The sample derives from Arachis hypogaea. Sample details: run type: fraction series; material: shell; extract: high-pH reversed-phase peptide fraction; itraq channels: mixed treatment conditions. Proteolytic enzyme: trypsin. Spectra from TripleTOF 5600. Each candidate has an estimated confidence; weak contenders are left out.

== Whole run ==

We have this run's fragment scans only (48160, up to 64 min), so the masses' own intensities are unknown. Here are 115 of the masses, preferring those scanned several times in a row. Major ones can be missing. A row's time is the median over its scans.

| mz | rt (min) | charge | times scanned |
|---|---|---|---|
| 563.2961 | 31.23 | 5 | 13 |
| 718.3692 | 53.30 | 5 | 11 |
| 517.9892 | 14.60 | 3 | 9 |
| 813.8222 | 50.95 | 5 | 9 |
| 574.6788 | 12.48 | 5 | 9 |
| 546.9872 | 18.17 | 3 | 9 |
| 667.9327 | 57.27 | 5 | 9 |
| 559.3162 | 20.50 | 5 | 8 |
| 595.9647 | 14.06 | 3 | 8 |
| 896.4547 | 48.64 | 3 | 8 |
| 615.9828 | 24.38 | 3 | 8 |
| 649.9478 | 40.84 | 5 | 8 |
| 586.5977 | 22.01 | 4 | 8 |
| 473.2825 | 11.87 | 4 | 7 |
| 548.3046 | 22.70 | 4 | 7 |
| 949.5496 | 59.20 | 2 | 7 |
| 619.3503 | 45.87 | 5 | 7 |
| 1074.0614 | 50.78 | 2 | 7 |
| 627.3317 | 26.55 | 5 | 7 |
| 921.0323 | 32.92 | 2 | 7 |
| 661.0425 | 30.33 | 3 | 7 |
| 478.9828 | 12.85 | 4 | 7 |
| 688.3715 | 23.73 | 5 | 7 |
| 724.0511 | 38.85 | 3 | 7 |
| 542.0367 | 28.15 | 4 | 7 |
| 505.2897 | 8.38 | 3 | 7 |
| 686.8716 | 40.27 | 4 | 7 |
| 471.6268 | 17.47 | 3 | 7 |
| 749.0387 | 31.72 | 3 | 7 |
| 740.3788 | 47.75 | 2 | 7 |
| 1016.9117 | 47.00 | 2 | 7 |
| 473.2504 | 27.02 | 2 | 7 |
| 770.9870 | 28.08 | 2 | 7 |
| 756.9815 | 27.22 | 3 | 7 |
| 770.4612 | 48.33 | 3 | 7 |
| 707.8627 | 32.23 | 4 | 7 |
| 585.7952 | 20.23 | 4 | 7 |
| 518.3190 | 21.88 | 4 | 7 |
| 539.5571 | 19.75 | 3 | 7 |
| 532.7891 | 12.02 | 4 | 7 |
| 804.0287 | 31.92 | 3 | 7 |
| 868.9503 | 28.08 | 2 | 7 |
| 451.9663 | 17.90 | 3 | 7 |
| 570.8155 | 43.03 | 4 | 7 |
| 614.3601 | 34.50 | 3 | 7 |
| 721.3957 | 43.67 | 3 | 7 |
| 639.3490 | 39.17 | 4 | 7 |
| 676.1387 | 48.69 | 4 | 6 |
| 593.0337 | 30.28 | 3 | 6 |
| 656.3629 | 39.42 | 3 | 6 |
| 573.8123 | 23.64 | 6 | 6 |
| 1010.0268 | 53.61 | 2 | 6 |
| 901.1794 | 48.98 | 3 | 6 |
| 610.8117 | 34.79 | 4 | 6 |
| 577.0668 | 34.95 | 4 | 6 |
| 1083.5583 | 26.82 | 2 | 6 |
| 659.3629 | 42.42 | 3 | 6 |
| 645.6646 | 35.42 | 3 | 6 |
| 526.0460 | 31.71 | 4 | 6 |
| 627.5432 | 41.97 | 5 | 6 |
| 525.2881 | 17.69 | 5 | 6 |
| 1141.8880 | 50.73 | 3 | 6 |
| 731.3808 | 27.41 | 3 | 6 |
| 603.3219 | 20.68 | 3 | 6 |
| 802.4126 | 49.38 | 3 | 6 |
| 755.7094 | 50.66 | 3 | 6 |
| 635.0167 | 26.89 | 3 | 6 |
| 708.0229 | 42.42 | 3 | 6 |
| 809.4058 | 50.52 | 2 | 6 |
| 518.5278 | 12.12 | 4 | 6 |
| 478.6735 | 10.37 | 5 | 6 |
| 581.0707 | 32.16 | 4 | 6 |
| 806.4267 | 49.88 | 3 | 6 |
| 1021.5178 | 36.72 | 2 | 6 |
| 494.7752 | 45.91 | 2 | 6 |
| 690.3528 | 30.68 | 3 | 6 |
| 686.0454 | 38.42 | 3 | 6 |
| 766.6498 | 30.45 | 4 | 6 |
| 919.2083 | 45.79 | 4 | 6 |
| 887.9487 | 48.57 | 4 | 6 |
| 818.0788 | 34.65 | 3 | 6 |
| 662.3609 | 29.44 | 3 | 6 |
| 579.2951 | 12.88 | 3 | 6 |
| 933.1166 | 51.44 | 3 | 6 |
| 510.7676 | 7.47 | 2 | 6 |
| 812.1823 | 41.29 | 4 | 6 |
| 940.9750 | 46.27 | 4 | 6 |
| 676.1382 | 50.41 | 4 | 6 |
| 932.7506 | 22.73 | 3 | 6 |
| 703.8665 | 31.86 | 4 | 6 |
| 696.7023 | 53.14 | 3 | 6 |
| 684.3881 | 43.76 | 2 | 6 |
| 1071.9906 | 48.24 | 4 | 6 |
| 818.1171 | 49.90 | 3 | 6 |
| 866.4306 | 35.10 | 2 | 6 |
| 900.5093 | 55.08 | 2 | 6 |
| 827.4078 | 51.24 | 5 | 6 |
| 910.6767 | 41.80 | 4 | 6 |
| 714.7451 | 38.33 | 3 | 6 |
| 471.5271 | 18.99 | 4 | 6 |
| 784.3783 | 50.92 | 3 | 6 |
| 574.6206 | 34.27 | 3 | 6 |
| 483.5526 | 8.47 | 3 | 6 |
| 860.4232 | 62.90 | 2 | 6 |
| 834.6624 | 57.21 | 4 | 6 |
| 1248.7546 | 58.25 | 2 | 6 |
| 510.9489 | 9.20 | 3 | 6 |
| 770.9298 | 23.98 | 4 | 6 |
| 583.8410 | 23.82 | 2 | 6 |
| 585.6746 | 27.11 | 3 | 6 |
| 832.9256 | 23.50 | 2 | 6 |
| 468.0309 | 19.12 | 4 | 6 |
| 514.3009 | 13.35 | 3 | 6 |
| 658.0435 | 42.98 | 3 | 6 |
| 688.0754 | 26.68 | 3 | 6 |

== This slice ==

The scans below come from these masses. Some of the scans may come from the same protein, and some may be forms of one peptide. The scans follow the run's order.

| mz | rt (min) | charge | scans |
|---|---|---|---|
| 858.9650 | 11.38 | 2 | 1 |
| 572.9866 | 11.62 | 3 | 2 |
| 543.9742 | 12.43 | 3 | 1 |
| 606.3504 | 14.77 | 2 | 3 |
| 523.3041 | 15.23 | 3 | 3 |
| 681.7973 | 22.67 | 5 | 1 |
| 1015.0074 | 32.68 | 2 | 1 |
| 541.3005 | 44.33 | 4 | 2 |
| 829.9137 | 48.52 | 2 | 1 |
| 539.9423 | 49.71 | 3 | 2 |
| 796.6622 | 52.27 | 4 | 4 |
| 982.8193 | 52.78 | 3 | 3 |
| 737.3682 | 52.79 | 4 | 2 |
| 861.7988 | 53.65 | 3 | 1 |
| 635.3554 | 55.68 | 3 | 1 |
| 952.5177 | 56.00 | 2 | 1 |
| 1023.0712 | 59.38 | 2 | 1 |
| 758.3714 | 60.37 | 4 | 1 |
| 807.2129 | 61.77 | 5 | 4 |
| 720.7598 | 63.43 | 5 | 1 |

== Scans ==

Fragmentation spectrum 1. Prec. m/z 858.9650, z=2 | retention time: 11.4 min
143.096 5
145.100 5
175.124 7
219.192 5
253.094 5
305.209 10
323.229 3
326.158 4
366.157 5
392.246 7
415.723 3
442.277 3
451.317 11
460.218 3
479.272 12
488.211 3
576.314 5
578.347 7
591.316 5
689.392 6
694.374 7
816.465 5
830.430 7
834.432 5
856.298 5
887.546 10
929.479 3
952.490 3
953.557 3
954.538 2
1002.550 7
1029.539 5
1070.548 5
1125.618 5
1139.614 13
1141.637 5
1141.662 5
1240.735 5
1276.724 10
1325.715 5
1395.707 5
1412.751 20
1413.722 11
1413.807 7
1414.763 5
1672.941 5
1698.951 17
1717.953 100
Best hit: [iTRAQ8plex]-SSVHDVVLVGGSTR
Probability: 0.99
Also possible: none close
Source protein: a variant or close relative of Heat shock cognate 70 kDa protein (Ahy_A04g017187, A0A445DA98)
Fragment ions: b1 392.246 | y5-17 460.218 | b2 479.272 | y6 576.314 | b3 578.347 | y7 689.392 | b5 830.430 | y9 887.546 | y10 1002.550 | y11 1139.614 | b8 1141.662 | b9 1240.735 | y13 1325.715

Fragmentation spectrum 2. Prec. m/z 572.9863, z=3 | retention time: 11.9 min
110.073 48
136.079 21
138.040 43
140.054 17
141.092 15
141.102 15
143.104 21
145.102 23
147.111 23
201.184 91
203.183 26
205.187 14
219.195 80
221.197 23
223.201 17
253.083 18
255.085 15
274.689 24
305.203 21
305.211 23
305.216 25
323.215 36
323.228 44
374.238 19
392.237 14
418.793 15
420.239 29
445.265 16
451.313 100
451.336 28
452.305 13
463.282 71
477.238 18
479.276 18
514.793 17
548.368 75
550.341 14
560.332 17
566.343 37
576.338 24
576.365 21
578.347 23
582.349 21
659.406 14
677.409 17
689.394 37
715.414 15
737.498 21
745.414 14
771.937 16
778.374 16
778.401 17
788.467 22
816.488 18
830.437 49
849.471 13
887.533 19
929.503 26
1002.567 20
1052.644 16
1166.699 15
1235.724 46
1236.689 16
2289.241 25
The same neutral mass as scan 1, at another charge. Shared peaks include that scan's b1, b2, b3, b5, y7, y9 and y10.
Best hit: [iTRAQ8plex]-SSVHDVVLVGGSTR
Probability: 0.99
Also possible: none close
Source protein: a variant or close relative of Heat shock cognate 70 kDa protein (Ahy_A04g017187, A0A445DA98)
Fragment ions: Imm-H 110.073 | tag ion 305.216 | b1 392.237 | y5 477.238 | b2 479.276 | b7^2 514.793 | a3 550.341 | b3-18 560.332 | b3 578.347 | y7 689.394 | b4 715.414 | b13^2 771.937 | y8 788.467 | b5 830.437 | y9 887.533 | b6 929.503 | y10 1002.567

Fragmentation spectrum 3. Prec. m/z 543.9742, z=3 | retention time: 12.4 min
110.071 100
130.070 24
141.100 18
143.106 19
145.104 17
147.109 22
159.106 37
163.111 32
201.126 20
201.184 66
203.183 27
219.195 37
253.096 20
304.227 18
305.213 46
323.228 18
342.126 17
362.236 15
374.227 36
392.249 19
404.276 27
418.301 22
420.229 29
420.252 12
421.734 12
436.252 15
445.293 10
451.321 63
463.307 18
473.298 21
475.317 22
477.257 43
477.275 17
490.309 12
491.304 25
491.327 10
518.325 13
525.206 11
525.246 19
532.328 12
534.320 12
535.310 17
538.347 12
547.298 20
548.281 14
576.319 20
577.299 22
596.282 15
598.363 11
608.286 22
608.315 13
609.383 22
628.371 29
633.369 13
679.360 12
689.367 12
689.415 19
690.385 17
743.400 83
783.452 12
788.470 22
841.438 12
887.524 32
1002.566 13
Against scan 1, the neutral mass is about 87.01 Da lighter. Shared peaks include scan 1's b1, y6 and y10. Moved by the same mass: scan 1's b5 to 743.400 (b4 here).
Best hit: [iTRAQ8plex]-SVHDVVLVGGSTR
Probability: 0.99
Also possible: none close
Source protein: a variant or close relative of Heat shock cognate 70 kDa protein (Ahy_A04g017187, A0A445DA98)
Fragment ions: Imm-H 110.071 | tag ion 305.213 | b1 392.249 | b5^2 421.734 | b2-18 473.298 | b2 491.304 | y6 576.319 | b3 628.371 | b4 743.400 | y8 788.470 | y9 887.524 | y10 1002.566

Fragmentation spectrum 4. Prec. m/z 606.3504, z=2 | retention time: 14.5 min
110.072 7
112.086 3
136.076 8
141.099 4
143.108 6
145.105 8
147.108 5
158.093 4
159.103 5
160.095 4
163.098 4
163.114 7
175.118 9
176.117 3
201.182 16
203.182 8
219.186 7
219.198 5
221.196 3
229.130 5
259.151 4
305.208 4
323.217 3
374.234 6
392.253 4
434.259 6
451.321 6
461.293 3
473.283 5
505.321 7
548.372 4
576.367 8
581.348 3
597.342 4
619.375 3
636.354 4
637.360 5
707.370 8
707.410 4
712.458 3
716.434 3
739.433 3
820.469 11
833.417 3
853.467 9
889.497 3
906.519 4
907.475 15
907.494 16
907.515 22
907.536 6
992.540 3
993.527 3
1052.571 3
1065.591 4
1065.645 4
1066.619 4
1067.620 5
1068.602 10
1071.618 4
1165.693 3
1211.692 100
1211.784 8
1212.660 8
Best hit: [iTRAQ8plex]-SLAYGGLAR
Probability: 0.99
Also possible: none close
Source protein: 40S ribosomal protein S12 (Ahy_B09g094638, A0A444XBV0)
Fragment ions: Imm-R-17 112.086 | Imm-Y 136.076 | y1-17 158.093 | y1 175.118 | y2-17 229.130 | y5 473.283 | b2 505.321 | a3 548.372 | b3 576.367 | parent-18^2 597.342 | y6 636.354 | y7 707.370 | b4 739.433 | y8 820.469 | b6 853.467

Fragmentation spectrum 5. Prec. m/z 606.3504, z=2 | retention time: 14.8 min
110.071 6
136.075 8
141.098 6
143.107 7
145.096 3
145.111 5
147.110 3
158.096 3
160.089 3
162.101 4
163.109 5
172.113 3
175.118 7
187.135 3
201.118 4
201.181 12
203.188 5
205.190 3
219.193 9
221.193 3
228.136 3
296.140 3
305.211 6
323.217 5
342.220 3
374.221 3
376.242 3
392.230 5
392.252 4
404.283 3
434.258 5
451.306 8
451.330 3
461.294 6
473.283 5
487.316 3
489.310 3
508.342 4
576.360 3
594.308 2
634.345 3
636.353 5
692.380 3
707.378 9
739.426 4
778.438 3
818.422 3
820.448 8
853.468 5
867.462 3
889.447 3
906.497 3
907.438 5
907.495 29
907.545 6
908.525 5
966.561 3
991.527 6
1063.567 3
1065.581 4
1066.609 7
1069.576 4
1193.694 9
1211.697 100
The same precursor as scan 4 and at about the same time. The peaks in common include that scan's b3, b4, b6, y1, y5, y6 and y7.
Best hit: [iTRAQ8plex]-SLAYGGLAR
Probability: 0.99
Also possible: none close
Source protein: 40S ribosomal protein S12 (Ahy_B09g094638, A0A444XBV0)
Fragment ions: Imm-Y 136.075 | y1 175.118 | tag ion 305.211 | y3-17 342.220 | b1 392.252 | y5 473.283 | b2-18 487.316 | b3 576.360 | y6 636.353 | y7 707.378 | b4 739.426 | b5-18 778.438 | b6 853.468 | b7 966.561 | parent 1211.697

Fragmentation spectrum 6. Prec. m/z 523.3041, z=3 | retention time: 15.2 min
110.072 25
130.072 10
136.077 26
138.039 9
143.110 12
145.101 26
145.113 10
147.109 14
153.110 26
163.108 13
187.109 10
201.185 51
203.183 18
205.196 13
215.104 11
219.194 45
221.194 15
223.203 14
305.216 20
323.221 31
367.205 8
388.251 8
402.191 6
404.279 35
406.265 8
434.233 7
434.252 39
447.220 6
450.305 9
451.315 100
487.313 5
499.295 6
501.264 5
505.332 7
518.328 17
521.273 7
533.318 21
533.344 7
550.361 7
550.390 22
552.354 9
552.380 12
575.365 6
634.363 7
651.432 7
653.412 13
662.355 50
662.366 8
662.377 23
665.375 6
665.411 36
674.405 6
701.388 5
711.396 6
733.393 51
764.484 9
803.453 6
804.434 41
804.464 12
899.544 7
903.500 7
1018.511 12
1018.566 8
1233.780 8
Best hit: [iTRAQ8plex]-EVEAAVDVK[iTRAQ8plex]
Probability: 0.99
Also possible: none close
Source protein: Probable alanine--tRNA ligase, chloroplastic (Ahy_A06g030688, A0A445CX28)
Fragment ions: a1 406.265 | b1 434.252 | y1 451.315 | a2 505.332 | b2 533.318 | y2 550.390 | a3 634.363 | b3 662.366 | y3 665.411 | b4 733.393 | y4 764.484 | b5 804.434 | b6 903.500 | b7 1018.511 | y7-17 1018.566

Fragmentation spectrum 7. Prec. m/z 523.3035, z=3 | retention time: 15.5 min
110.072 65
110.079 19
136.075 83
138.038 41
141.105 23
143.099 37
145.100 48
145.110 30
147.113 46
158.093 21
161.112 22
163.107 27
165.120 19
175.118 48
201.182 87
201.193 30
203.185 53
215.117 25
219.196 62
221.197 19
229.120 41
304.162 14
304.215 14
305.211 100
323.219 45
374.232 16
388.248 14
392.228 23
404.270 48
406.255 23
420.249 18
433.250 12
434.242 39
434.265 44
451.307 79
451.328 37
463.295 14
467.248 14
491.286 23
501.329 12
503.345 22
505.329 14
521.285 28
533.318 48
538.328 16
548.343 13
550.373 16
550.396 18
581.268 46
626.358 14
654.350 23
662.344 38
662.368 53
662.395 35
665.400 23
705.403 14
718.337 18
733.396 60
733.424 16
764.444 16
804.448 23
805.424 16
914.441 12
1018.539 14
Same precursor as scan 6 and at about the same time. The peaks in common include scan 6's b2, b3, b4, b5 and y2.
Best hit: [iTRAQ8plex]-EVEAAVDVK[iTRAQ8plex]
Probability: 0.90
Also possible: none close
Source protein: Probable alanine--tRNA ligase, chloroplastic (Ahy_A06g030688, A0A445CX28)
Fragment ions: y4-17^2 374.232 | a1 406.255 | a2 505.329 | b2 533.318 | y2 550.396 | b3 662.368 | b4 733.396 | b5 804.448 | b7 1018.539

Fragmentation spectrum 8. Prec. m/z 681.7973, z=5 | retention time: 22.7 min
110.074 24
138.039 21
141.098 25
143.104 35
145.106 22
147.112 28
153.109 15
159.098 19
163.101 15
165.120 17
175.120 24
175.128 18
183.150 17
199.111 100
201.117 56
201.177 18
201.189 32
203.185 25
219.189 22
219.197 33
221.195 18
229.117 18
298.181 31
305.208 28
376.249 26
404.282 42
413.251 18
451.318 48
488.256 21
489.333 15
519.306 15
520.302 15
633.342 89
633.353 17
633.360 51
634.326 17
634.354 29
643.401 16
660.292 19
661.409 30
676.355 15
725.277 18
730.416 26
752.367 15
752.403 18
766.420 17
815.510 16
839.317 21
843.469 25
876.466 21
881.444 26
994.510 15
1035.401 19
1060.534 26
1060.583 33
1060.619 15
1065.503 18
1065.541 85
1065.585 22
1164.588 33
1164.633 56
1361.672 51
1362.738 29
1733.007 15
Best hit: [iTRAQ8plex]-VISGPAEK[iTRAQ8plex]PMIVVNYK[iTRAQ8plex]GEEK[iTRAQ8plex]
Probability: 0.60
Also possible: none close
Source protein: a variant or close relative of Heat shock cognate 70 kDa protein (Ahy_A04g017187, A0A445DA98), if the peptide is right
Fragment ions: b1 404.282 | y1 451.318 | b4-18 643.401 | b4 661.409 | y4 766.420

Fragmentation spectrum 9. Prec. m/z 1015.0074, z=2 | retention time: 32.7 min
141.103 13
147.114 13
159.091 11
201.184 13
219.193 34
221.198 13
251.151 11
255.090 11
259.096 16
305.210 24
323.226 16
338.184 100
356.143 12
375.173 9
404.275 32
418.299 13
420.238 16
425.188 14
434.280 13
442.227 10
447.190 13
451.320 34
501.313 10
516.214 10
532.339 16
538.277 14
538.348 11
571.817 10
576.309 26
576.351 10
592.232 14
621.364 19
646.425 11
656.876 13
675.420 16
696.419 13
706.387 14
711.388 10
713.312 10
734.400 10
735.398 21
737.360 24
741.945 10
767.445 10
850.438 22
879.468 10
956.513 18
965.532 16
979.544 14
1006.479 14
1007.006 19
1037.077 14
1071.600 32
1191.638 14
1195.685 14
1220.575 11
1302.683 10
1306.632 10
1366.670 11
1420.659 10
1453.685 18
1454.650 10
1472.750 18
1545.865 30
Best hit: [iTRAQ8plex]-VGDSAGWTTLGNIDYR
Probability: 0.90
Also possible: none close
Source protein: Phytocyanin domain-containing protein (Ahy_A09g042332, A0A445BFK1)
Fragment ions: Imm-W 159.091 | tag ion 305.210 | y2 338.184 | b1 404.275 | b5 734.400 | y6 737.360 | y7 850.438 | y12 1366.670 | y13 1453.685

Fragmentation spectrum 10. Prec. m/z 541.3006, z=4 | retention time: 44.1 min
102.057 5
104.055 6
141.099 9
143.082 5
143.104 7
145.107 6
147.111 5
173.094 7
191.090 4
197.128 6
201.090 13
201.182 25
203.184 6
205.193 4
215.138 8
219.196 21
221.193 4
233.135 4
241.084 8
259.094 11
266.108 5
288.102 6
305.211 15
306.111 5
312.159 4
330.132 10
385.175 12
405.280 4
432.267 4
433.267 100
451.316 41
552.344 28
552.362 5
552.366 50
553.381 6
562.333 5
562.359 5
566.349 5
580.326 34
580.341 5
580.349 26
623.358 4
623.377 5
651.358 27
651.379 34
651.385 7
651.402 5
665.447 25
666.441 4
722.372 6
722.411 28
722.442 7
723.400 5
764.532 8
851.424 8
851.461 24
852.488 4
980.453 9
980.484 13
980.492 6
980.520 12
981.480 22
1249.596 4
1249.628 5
Best hit: [iTRAQ8plex]-QFAAEEISSMVLTK[iTRAQ8plex]
Probability: 0.99
Also possible: none close
Source protein: Heat shock cognate 70 kDa protein (Ahy_A04g017187, A0A445DA98)
Fragment ions: Imm-M 104.055 | int AA 143.082 | int LT-18 197.128 | int LT 215.138 | int EE 259.094 | int SSM-18 288.102 | tag ion 305.211 | int SSM 306.111 | a1 405.280 | b1 433.267 | y1 451.316 | a2 552.344 | y2 552.366 | b2-18 562.333 | b2 580.341 | a3 623.377 | b3 651.379 | y3 665.447 | b4 722.411 | y4 764.532 | b5 851.461 | b6 980.492 | b9-18 1249.628

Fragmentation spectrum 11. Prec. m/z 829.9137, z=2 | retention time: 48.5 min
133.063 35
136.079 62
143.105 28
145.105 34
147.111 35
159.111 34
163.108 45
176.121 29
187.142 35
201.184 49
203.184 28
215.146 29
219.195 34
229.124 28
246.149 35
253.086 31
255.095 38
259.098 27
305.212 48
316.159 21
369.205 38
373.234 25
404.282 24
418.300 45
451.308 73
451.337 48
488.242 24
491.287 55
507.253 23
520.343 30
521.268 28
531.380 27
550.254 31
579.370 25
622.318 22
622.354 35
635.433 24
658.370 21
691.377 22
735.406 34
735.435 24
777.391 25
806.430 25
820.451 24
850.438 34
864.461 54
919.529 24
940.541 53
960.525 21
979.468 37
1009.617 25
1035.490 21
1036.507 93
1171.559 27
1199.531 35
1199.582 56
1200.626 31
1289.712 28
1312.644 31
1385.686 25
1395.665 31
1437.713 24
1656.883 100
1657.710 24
Best hit: [iTRAQ8plex]-WMIEN[Deamidated]GYITLN
Probability: 0.99
Also possible: none close
Source protein: Uncharacterized protein (Ahy_A05g021729, A0A445CY69)
Fragment ions: y1 133.063 | Imm-Y 136.079 | y2 246.149 | tag ion 305.212 | b1 491.287 | b3 735.406 | y7-18 777.391 | b4 864.461 | b5 979.468 | b6 1036.507 | b7 1199.582 | b8 1312.644 | b9-18 1395.665

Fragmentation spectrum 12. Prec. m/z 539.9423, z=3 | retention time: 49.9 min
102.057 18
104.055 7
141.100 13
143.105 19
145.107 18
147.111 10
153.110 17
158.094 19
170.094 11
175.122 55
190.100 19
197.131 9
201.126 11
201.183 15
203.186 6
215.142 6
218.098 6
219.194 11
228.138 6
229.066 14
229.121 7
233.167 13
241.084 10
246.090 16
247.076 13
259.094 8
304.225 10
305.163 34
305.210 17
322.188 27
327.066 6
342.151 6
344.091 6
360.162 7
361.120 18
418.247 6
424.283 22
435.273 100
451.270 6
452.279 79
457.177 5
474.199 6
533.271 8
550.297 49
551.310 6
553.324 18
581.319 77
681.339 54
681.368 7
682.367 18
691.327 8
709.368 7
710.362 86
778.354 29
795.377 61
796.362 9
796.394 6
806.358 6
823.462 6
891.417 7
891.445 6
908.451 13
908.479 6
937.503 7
Best hit: [iTRAQ8plex]-FEELNMDLFR
Probability: 0.99
Also possible: none close
Source protein: Heat shock cognate 70 kDa protein (Ahy_A04g017187, A0A445DA98)
Fragment ions: Imm-M 104.055 | y1-17 158.094 | y1 175.122 | int DL 229.121 | int EE-18 241.084 | int NM 246.090 | int MD 247.076 | int EE 259.094 | y2-17 305.163 | y2 322.188 | int MDL 360.162 | int NMD 361.120 | y3-17 418.247 | a1 424.283 | y3 435.273 | b1 452.279 | int LNMD 474.199 | y4-17 533.271 | y4 550.297 | a2 553.324 | b2 581.319 | y5 681.339 | a3 682.367 | b3 710.362 | y6-17 778.354 | y6 795.377 | b4 823.462 | y7-17 891.445 | y7 908.479 | b5 937.503

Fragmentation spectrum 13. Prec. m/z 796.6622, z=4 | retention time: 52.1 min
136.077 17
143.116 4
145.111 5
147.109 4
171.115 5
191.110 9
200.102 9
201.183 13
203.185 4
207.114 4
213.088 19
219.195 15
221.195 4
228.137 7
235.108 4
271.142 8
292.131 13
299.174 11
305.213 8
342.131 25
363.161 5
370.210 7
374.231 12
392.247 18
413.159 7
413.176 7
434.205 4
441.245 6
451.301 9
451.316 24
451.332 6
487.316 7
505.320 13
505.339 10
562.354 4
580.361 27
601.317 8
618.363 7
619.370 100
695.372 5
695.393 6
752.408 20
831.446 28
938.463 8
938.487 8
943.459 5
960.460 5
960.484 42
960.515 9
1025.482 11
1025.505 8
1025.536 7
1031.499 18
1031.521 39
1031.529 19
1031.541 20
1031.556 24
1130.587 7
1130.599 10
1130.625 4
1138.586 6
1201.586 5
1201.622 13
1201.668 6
Best hit: [iTRAQ8plex]-SINPDEAVAYGAAVQAAILSGEGDEK[iTRAQ8plex]
Probability: 0.99
Also possible: none close
Source protein: Heat shock cognate 70 kDa protein (Ahy_A04g017187, A0A445DA98) (or a close relative)
Fragment ions: Imm-Y 136.077 | int QA 200.102 | int AY-28 207.114 | int PD 213.088 | int AY 235.108 | tag ion 305.213 | int PDE 342.131 | int AAVQ 370.210 | b1 392.247 | y1 451.316 | b2-18 487.316 | b2 505.320 | y2-18 562.354 | y2 580.361 | b3 619.370 | y3 695.393 | y4 752.408 | b5 831.446 | y6 938.463 | b6-17 943.459 | b6 960.484 | y7 1025.505 | b7 1031.529 | b8 1130.599 | y8 1138.586 | b9 1201.622

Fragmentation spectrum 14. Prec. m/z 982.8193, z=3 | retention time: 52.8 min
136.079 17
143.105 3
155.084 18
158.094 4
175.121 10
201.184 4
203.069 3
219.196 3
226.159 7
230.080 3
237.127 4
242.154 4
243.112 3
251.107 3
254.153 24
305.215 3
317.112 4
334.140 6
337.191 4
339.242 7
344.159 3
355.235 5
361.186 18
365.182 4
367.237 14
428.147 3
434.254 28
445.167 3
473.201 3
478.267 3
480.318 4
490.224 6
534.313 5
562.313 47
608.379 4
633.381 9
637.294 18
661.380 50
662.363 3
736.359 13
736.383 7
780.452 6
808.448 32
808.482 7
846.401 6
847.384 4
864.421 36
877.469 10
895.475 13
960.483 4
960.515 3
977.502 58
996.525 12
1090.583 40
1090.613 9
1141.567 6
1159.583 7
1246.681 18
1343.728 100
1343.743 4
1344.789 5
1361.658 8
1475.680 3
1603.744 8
Best hit: [iTRAQ8plex]-EQVFSTYSDNQPGVLIQVFEGER
Probability: 0.99
Also possible: none close
Source protein: a variant or close relative of Heat shock cognate 70 kDa protein (Ahy_A04g017187, A0A445DA98)
Fragment ions: y1-17 158.094 | y1 175.121 | tag ion 305.215 | int FEG 334.140 | y3-17 344.159 | int LIQ 355.235 | y3 361.186 | b1 434.254 | int SDNQ 445.167 | y4-17 473.201 | int PGVLI 480.318 | y4 490.224 | a2 534.313 | b2 562.313 | int PGVLIQ 608.379 | a3 633.381 | y5 637.294 | b3 661.380 | y6 736.359 | a4 780.452 | b4 808.448 | y7-18 846.401 | y7-17 847.384 | y7 864.421 | b5-18 877.469 | b5 895.475 | y8-17 960.483 | y8 977.502 | b6 996.525 | y9 1090.583 | b7-18 1141.567 | b7 1159.583 | y11 1246.681 | y12 1343.728 | b9 1361.658 | b10 1475.680 | b11 1603.744

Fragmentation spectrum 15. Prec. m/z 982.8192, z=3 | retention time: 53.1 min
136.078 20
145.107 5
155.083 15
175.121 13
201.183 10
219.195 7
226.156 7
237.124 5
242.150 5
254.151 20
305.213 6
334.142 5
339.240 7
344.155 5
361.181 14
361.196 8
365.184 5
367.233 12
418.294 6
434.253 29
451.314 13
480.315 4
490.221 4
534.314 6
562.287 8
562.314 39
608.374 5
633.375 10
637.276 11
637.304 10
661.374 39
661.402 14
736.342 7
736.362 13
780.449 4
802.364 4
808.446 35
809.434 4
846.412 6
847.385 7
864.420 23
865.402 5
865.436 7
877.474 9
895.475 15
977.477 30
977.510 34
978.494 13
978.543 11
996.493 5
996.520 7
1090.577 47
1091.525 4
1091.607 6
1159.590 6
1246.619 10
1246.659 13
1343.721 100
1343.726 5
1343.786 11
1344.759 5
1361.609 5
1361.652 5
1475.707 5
The same precursor as scan 14 and at about the same time. Recurring here: scan 14's y4, y5, y6, y7, y8, y9, y11 and y12.
Best hit: [iTRAQ8plex]-EQVFSTYSDNQPGVLIQVFEGER
Probability: 0.99
Also possible: none close
Source protein: a variant or close relative of Heat shock cognate 70 kDa protein (Ahy_A04g017187, A0A445DA98)
Fragment ions: Imm-Y 136.078 | y1 175.121 | int IQ 242.150 | int PGV 254.151 | tag ion 305.213 | y3-17 344.155 | y3 361.181 | int PGVL 367.233 | b1 434.253 | int PGVLI 480.315 | y4 490.221 | a2 534.314 | b2 562.314 | int PGVLIQ 608.374 | a3 633.375 | y5 637.304 | b3 661.374 | y6 736.362 | a4 780.449 | b4 808.446 | y7-18 846.412 | y7-17 847.385 | y7 864.420 | b5-18 877.474 | b5 895.475 | y8 977.510 | b6 996.520 | y9 1090.577 | b7 1159.590 | b8 1246.619 | y11 1246.659 | y12 1343.726 | b9 1361.652 | b10 1475.707

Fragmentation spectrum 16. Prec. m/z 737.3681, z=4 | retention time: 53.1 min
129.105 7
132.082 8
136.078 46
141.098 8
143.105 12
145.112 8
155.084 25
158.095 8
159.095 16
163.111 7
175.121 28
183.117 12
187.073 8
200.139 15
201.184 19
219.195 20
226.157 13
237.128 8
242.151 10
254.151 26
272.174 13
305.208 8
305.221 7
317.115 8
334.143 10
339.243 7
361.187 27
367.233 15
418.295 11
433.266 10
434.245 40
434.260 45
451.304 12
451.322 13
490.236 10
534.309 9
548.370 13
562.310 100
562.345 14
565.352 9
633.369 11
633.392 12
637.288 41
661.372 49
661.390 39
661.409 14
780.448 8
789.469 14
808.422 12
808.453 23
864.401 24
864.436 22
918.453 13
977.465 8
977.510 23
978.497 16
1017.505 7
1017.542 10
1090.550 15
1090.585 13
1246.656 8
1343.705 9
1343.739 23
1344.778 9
The same neutral mass as scan 14, at another charge and at about the same time. The peaks in common include that scan's y1, y3, y5, y7, y8, y9, y11 and y12.
Best hit: [iTRAQ8plex]-EQVFSTYSDNQPGVLIQVFEGER
Probability: 0.99
Also possible: none close
Source protein: a variant or close relative of Heat shock cognate 70 kDa protein (Ahy_A04g017187, A0A445DA98)
Fragment ions: Imm-Y 136.078 | y1-17 158.095 | y1 175.121 | int EG 187.073 | int IQ 242.151 | int PGV 254.151 | int FEG 334.143 | y3 361.187 | int PGVL 367.233 | b1 434.260 | a2 534.309 | b2 562.310 | a3 633.392 | y5 637.288 | b3 661.390 | b4 808.453 | y7 864.436 | y8 977.510 | y18-18^2 1017.505 | y9 1090.585 | y11 1246.656 | y12 1343.739

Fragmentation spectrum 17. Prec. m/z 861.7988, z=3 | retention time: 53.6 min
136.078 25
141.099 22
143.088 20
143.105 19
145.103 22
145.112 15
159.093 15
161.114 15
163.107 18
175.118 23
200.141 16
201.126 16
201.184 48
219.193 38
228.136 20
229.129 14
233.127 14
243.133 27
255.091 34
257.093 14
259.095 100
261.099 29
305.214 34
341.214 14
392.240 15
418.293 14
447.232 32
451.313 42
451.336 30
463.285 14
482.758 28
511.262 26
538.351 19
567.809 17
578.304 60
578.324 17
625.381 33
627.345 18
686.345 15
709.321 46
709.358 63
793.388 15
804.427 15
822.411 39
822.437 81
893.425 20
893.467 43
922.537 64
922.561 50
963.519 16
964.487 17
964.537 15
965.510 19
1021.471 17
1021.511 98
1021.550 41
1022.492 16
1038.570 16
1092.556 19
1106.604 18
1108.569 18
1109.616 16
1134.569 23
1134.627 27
Best hit: [iTRAQ8plex]-SADMLAAGLLEVADPSLSSK[iTRAQ8plex]
Probability: 0.99
Also possible: none close
Source protein: DUF7906 domain-containing protein (Ahy_A01g001087, A0A445EMB8)
Fragment ions: tag ion 305.214 | b1 392.240 | y1 451.313 | b2 463.285 | y2 538.351 | b3 578.304 | y3 625.381 | b4 709.358 | b5-18 804.427 | b5 822.437 | b6 893.467 | y6 922.561 | b8 1021.511 | b9 1134.627

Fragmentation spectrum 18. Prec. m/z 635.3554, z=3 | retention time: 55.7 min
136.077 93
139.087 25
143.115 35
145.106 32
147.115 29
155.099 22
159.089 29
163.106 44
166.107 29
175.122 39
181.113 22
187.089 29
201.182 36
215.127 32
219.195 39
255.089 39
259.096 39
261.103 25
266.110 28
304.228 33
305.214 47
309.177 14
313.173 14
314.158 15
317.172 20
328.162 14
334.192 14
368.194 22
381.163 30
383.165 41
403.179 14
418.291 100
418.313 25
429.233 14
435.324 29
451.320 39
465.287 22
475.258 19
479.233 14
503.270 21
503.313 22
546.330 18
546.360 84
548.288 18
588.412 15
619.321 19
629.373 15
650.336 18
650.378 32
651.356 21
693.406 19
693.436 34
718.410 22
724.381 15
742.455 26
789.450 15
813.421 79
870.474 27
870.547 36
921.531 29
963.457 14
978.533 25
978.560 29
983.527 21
Best hit: [iTRAQ8plex]-LQFLDGIYFTNLR
Probability: 0.99
Also possible: none close
Source protein: Uncharacterized protein (Ahy_A05g021729, A0A445CY69)
Fragment ions: Imm-Y 136.077 | y1 175.122 | tag ion 305.214 | y5-17^2 317.172 | b1 418.291 | b2 546.360 | b3 693.436 | y6 813.421 | b5 921.531 | b6 978.560 | y8 983.527

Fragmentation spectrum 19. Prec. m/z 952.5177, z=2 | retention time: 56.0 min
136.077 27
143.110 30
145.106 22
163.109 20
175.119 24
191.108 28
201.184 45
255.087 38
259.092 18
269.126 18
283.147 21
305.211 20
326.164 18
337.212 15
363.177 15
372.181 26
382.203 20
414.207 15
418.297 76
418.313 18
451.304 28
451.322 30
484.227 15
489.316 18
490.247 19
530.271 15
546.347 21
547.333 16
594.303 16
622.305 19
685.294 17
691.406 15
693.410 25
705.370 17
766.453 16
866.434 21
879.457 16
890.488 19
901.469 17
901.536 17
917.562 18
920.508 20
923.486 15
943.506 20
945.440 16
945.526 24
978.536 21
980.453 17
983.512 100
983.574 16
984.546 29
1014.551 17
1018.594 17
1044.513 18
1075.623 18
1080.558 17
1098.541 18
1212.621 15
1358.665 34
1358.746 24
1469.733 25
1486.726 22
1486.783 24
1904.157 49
The same neutral mass as scan 18, at another charge and at about the same time. Shared peaks include that scan's b1, b2, y1 and y8.
Best hit: [iTRAQ8plex]-LQFLDGIYFTNLR
Probability: 0.99
Also possible: none close
Source protein: Uncharacterized protein (Ahy_A05g021729, A0A445CY69)
Fragment ions: Imm-Y 136.077 | y1 175.119 | b1 418.297 | b2 546.347 | b3 693.410 | parent-18^2 943.506 | b6 978.536 | y8 983.512 | y9-18 1080.558 | y9 1098.541 | y11 1358.665 | y12-17 1469.733 | y12 1486.783

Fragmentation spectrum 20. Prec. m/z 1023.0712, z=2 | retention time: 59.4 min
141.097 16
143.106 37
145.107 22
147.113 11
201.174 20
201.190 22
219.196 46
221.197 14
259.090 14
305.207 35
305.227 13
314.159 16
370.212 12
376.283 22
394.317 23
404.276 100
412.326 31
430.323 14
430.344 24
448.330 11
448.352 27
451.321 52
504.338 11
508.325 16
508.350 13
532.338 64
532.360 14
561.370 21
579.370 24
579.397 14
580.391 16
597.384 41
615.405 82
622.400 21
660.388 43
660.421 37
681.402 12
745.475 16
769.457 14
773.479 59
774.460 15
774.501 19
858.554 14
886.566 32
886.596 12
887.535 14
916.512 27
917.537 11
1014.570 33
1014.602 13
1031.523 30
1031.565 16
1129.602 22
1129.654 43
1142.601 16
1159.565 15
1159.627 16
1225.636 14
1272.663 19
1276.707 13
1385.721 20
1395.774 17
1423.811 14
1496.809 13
Best hit: [iTRAQ8plex]-VQQLLQDFFNGK[iTRAQ8plex]
Probability: 0.99
Also possible: none close
Source protein: Heat shock cognate 70 kDa protein (Ahy_A04g017187, A0A445DA98)
Fragment ions: a1 376.283 | b1 404.276 | y1 451.321 | a2 504.338 | b2 532.338 | b3 660.388 | y4 769.457 | b4 773.479 | b5 886.566 | y5 916.512 | parent-17^2 1014.570 | y6 1031.565 | b7 1129.654 | y7-17 1142.601 | y7 1159.627 | b8 1276.707 | b9 1423.811 | y10-17 1496.809

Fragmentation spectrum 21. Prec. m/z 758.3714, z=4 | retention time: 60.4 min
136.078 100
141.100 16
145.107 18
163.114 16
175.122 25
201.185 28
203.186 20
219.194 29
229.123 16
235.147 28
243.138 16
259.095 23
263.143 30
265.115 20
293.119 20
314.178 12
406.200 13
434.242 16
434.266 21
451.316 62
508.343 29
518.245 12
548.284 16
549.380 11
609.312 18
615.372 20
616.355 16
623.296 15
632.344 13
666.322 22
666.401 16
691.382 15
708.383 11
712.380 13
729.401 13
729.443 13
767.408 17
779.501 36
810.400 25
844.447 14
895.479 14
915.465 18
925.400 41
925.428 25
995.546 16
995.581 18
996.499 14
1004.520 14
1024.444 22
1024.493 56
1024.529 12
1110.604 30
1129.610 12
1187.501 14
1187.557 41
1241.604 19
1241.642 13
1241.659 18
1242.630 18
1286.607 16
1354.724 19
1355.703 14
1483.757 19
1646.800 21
Best hit: [iTRAQ8plex]-ENFNDVYVVYELMDTDLHQIIR
Probability: 0.90
Also possible: none close
Source protein: Mitogen-activated protein kinase (Ahy_A04g018111, A0A444ZMP3)
Fragment ions: Imm-Y 136.078 | y1 175.122 | int YEL 406.200 | b1 434.266 | y5 666.401 | y6 779.501 | y8 995.546 | y16^2 1004.520 | y9 1110.604 | y10 1241.642 | y11 1354.724 | y12 1483.757 | y13 1646.800

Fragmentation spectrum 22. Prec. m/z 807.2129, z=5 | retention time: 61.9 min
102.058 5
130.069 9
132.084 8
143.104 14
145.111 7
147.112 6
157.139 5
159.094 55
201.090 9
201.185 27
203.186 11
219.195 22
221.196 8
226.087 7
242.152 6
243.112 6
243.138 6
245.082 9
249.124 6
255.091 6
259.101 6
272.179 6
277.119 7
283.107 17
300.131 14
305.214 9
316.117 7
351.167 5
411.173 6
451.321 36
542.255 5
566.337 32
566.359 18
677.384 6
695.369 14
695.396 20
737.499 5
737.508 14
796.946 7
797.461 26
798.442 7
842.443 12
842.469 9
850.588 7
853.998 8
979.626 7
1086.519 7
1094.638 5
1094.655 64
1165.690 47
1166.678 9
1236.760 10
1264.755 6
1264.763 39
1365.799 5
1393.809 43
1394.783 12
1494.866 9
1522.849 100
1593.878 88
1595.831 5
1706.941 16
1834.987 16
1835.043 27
Best hit: [iTRAQ8plex]-K[iTRAQ8plex]IEDAVEEAIQWLEGNQLAEADEFEDK[iTRAQ8plex]
Probability: 0.99
Also possible: none close
Source protein: a variant or close relative of Heat shock cognate 70 kDa protein (Ahy_A04g017187, A0A445DA98)
Fragment ions: Imm-W 159.094 | int EF-28 249.124 | int EF 277.119 | y1 451.321 | y2 566.337 | y3-18 677.384 | y3 695.396 | b1 737.508 | b9^2 797.461 | y4 842.469 | b2 850.588 | b10^2 853.998 | b3 979.626 | y6 1086.519 | b4 1094.655 | b5 1165.690 | b6 1264.763 | b7 1393.809 | b8 1522.849 | b9 1593.878 | b23^2 1595.831 | b10 1706.941 | b11 1835.043

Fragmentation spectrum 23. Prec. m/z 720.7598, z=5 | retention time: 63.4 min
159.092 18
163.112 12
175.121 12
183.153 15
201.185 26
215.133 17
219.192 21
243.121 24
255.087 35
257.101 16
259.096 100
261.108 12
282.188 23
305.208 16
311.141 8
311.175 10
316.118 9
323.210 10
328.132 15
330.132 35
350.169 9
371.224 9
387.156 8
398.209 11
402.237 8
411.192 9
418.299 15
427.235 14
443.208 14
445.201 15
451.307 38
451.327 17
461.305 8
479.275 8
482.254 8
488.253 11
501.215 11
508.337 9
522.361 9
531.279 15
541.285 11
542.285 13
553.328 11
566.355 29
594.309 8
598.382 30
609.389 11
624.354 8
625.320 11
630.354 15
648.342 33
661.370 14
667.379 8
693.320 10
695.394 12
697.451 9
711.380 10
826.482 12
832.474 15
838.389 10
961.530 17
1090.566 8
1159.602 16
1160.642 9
Relative to scan 22, the neutral mass is about 432.27 Da lighter. Recurring here: that scan's y1 and y3. Shifted by that mass: scan 22's b7 to 961.530 (b6 here), b8 to 1090.566 (b7 here).
Best hit: [iTRAQ8plex]-IEDAVEEAIQWLEGNQLAEADEFEDK[iTRAQ8plex]
Probability: 0.60
Also possible: none close
Source protein: a variant or close relative of Heat shock cognate 70 kDa protein (Ahy_A04g017187, A0A445DA98), if the peptide is right
Fragment ions: Imm-W 159.092 | b1 418.299 | y1 451.327 | y2 566.355 | y3 695.394 | b5 832.474 | b6 961.530 | b7 1090.566

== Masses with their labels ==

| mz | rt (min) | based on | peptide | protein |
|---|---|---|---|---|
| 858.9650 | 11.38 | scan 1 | [iTRAQ8plex]-SSVHDVVLVGGSTR | a variant or close relative of Heat shock cognate 70 kDa protein (A0A445DA98) |
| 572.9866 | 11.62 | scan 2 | [iTRAQ8plex]-SSVHDVVLVGGSTR | a variant or close relative of Heat shock cognate 70 kDa protein (A0A445DA98) |
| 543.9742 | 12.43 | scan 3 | [iTRAQ8plex]-SVHDVVLVGGSTR | a variant or close relative of Heat shock cognate 70 kDa protein (A0A445DA98) |
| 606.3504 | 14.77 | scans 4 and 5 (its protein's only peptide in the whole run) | [iTRAQ8plex]-SLAYGGLAR | 40S ribosomal protein S12 (A0A444XBV0) (rests on one peptide) |
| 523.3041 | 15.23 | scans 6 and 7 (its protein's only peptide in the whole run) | [iTRAQ8plex]-EVEAAVDVK[iTRAQ8plex] | Probable alanine--tRNA ligase, chloroplastic (A0A445CX28) (rests on one peptide) |
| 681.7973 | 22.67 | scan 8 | [iTRAQ8plex]-VISGPAEK[iTRAQ8plex]PMIVVNYK[iTRAQ8plex]GEEK[iTRAQ8plex] (uncertain) | a variant or close relative of Heat shock cognate 70 kDa protein (A0A445DA98), if the peptide is right |
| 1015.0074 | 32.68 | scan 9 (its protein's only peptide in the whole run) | [iTRAQ8plex]-VGDSAGWTTLGNIDYR | Phytocyanin domain-containing protein (A0A445BFK1) (rests on one peptide) |
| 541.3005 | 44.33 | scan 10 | [iTRAQ8plex]-QFAAEEISSMVLTK[iTRAQ8plex] | Heat shock cognate 70 kDa protein (A0A445DA98) |
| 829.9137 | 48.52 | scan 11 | [iTRAQ8plex]-WMIEN[Deamidated]GYITLN | Uncharacterized protein (A0A445CY69) |
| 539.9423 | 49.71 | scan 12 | [iTRAQ8plex]-FEELNMDLFR | Heat shock cognate 70 kDa protein (A0A445DA98) |
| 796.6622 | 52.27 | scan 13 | [iTRAQ8plex]-SINPDEAVAYGAAVQAAILSGEGDEK[iTRAQ8plex] | Heat shock cognate 70 kDa protein (A0A445DA98) (or a close relative) |
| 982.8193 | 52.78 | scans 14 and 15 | [iTRAQ8plex]-EQVFSTYSDNQPGVLIQVFEGER | a variant or close relative of Heat shock cognate 70 kDa protein (A0A445DA98) |
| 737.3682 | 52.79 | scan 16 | [iTRAQ8plex]-EQVFSTYSDNQPGVLIQVFEGER | a variant or close relative of Heat shock cognate 70 kDa protein (A0A445DA98) |
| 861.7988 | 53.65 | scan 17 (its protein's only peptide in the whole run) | [iTRAQ8plex]-SADMLAAGLLEVADPSLSSK[iTRAQ8plex] | DUF7906 domain-containing protein (A0A445EMB8) (rests on one peptide) |
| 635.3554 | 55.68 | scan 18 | [iTRAQ8plex]-LQFLDGIYFTNLR | Uncharacterized protein (A0A445CY69) |
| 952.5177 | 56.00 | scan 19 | [iTRAQ8plex]-LQFLDGIYFTNLR | Uncharacterized protein (A0A445CY69) |
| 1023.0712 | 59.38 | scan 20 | [iTRAQ8plex]-VQQLLQDFFNGK[iTRAQ8plex] | Heat shock cognate 70 kDa protein (A0A445DA98) |
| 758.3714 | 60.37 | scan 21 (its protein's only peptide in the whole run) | [iTRAQ8plex]-ENFNDVYVVYELMDTDLHQIIR | Mitogen-activated protein kinase (A0A444ZMP3) (rests on one peptide) |
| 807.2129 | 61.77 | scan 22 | [iTRAQ8plex]-K[iTRAQ8plex]IEDAVEEAIQWLEGNQLAEADEFEDK[iTRAQ8plex] | a variant or close relative of Heat shock cognate 70 kDa protein (A0A445DA98) |
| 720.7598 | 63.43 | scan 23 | [iTRAQ8plex]-IEDAVEEAIQWLEGNQLAEADEFEDK[iTRAQ8plex] (uncertain) | a variant or close relative of Heat shock cognate 70 kDa protein (A0A445DA98), if the peptide is right |

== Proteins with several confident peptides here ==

- Scans 1, 2, 3, 10, 12, 13, 14, 15, 16, 20 and 22: 8 peptides of Heat shock cognate 70 kDa protein (Ahy_A04g017187, A0A445DA98) or of its close relatives. Scans 8 and 23 may belong here too.
- Scans 11, 18 and 19: 2 peptides of Uncharacterized protein (Ahy_A05g021729, A0A445CY69). These scans cover residues 103-115 and 961-971 of its 971 residues.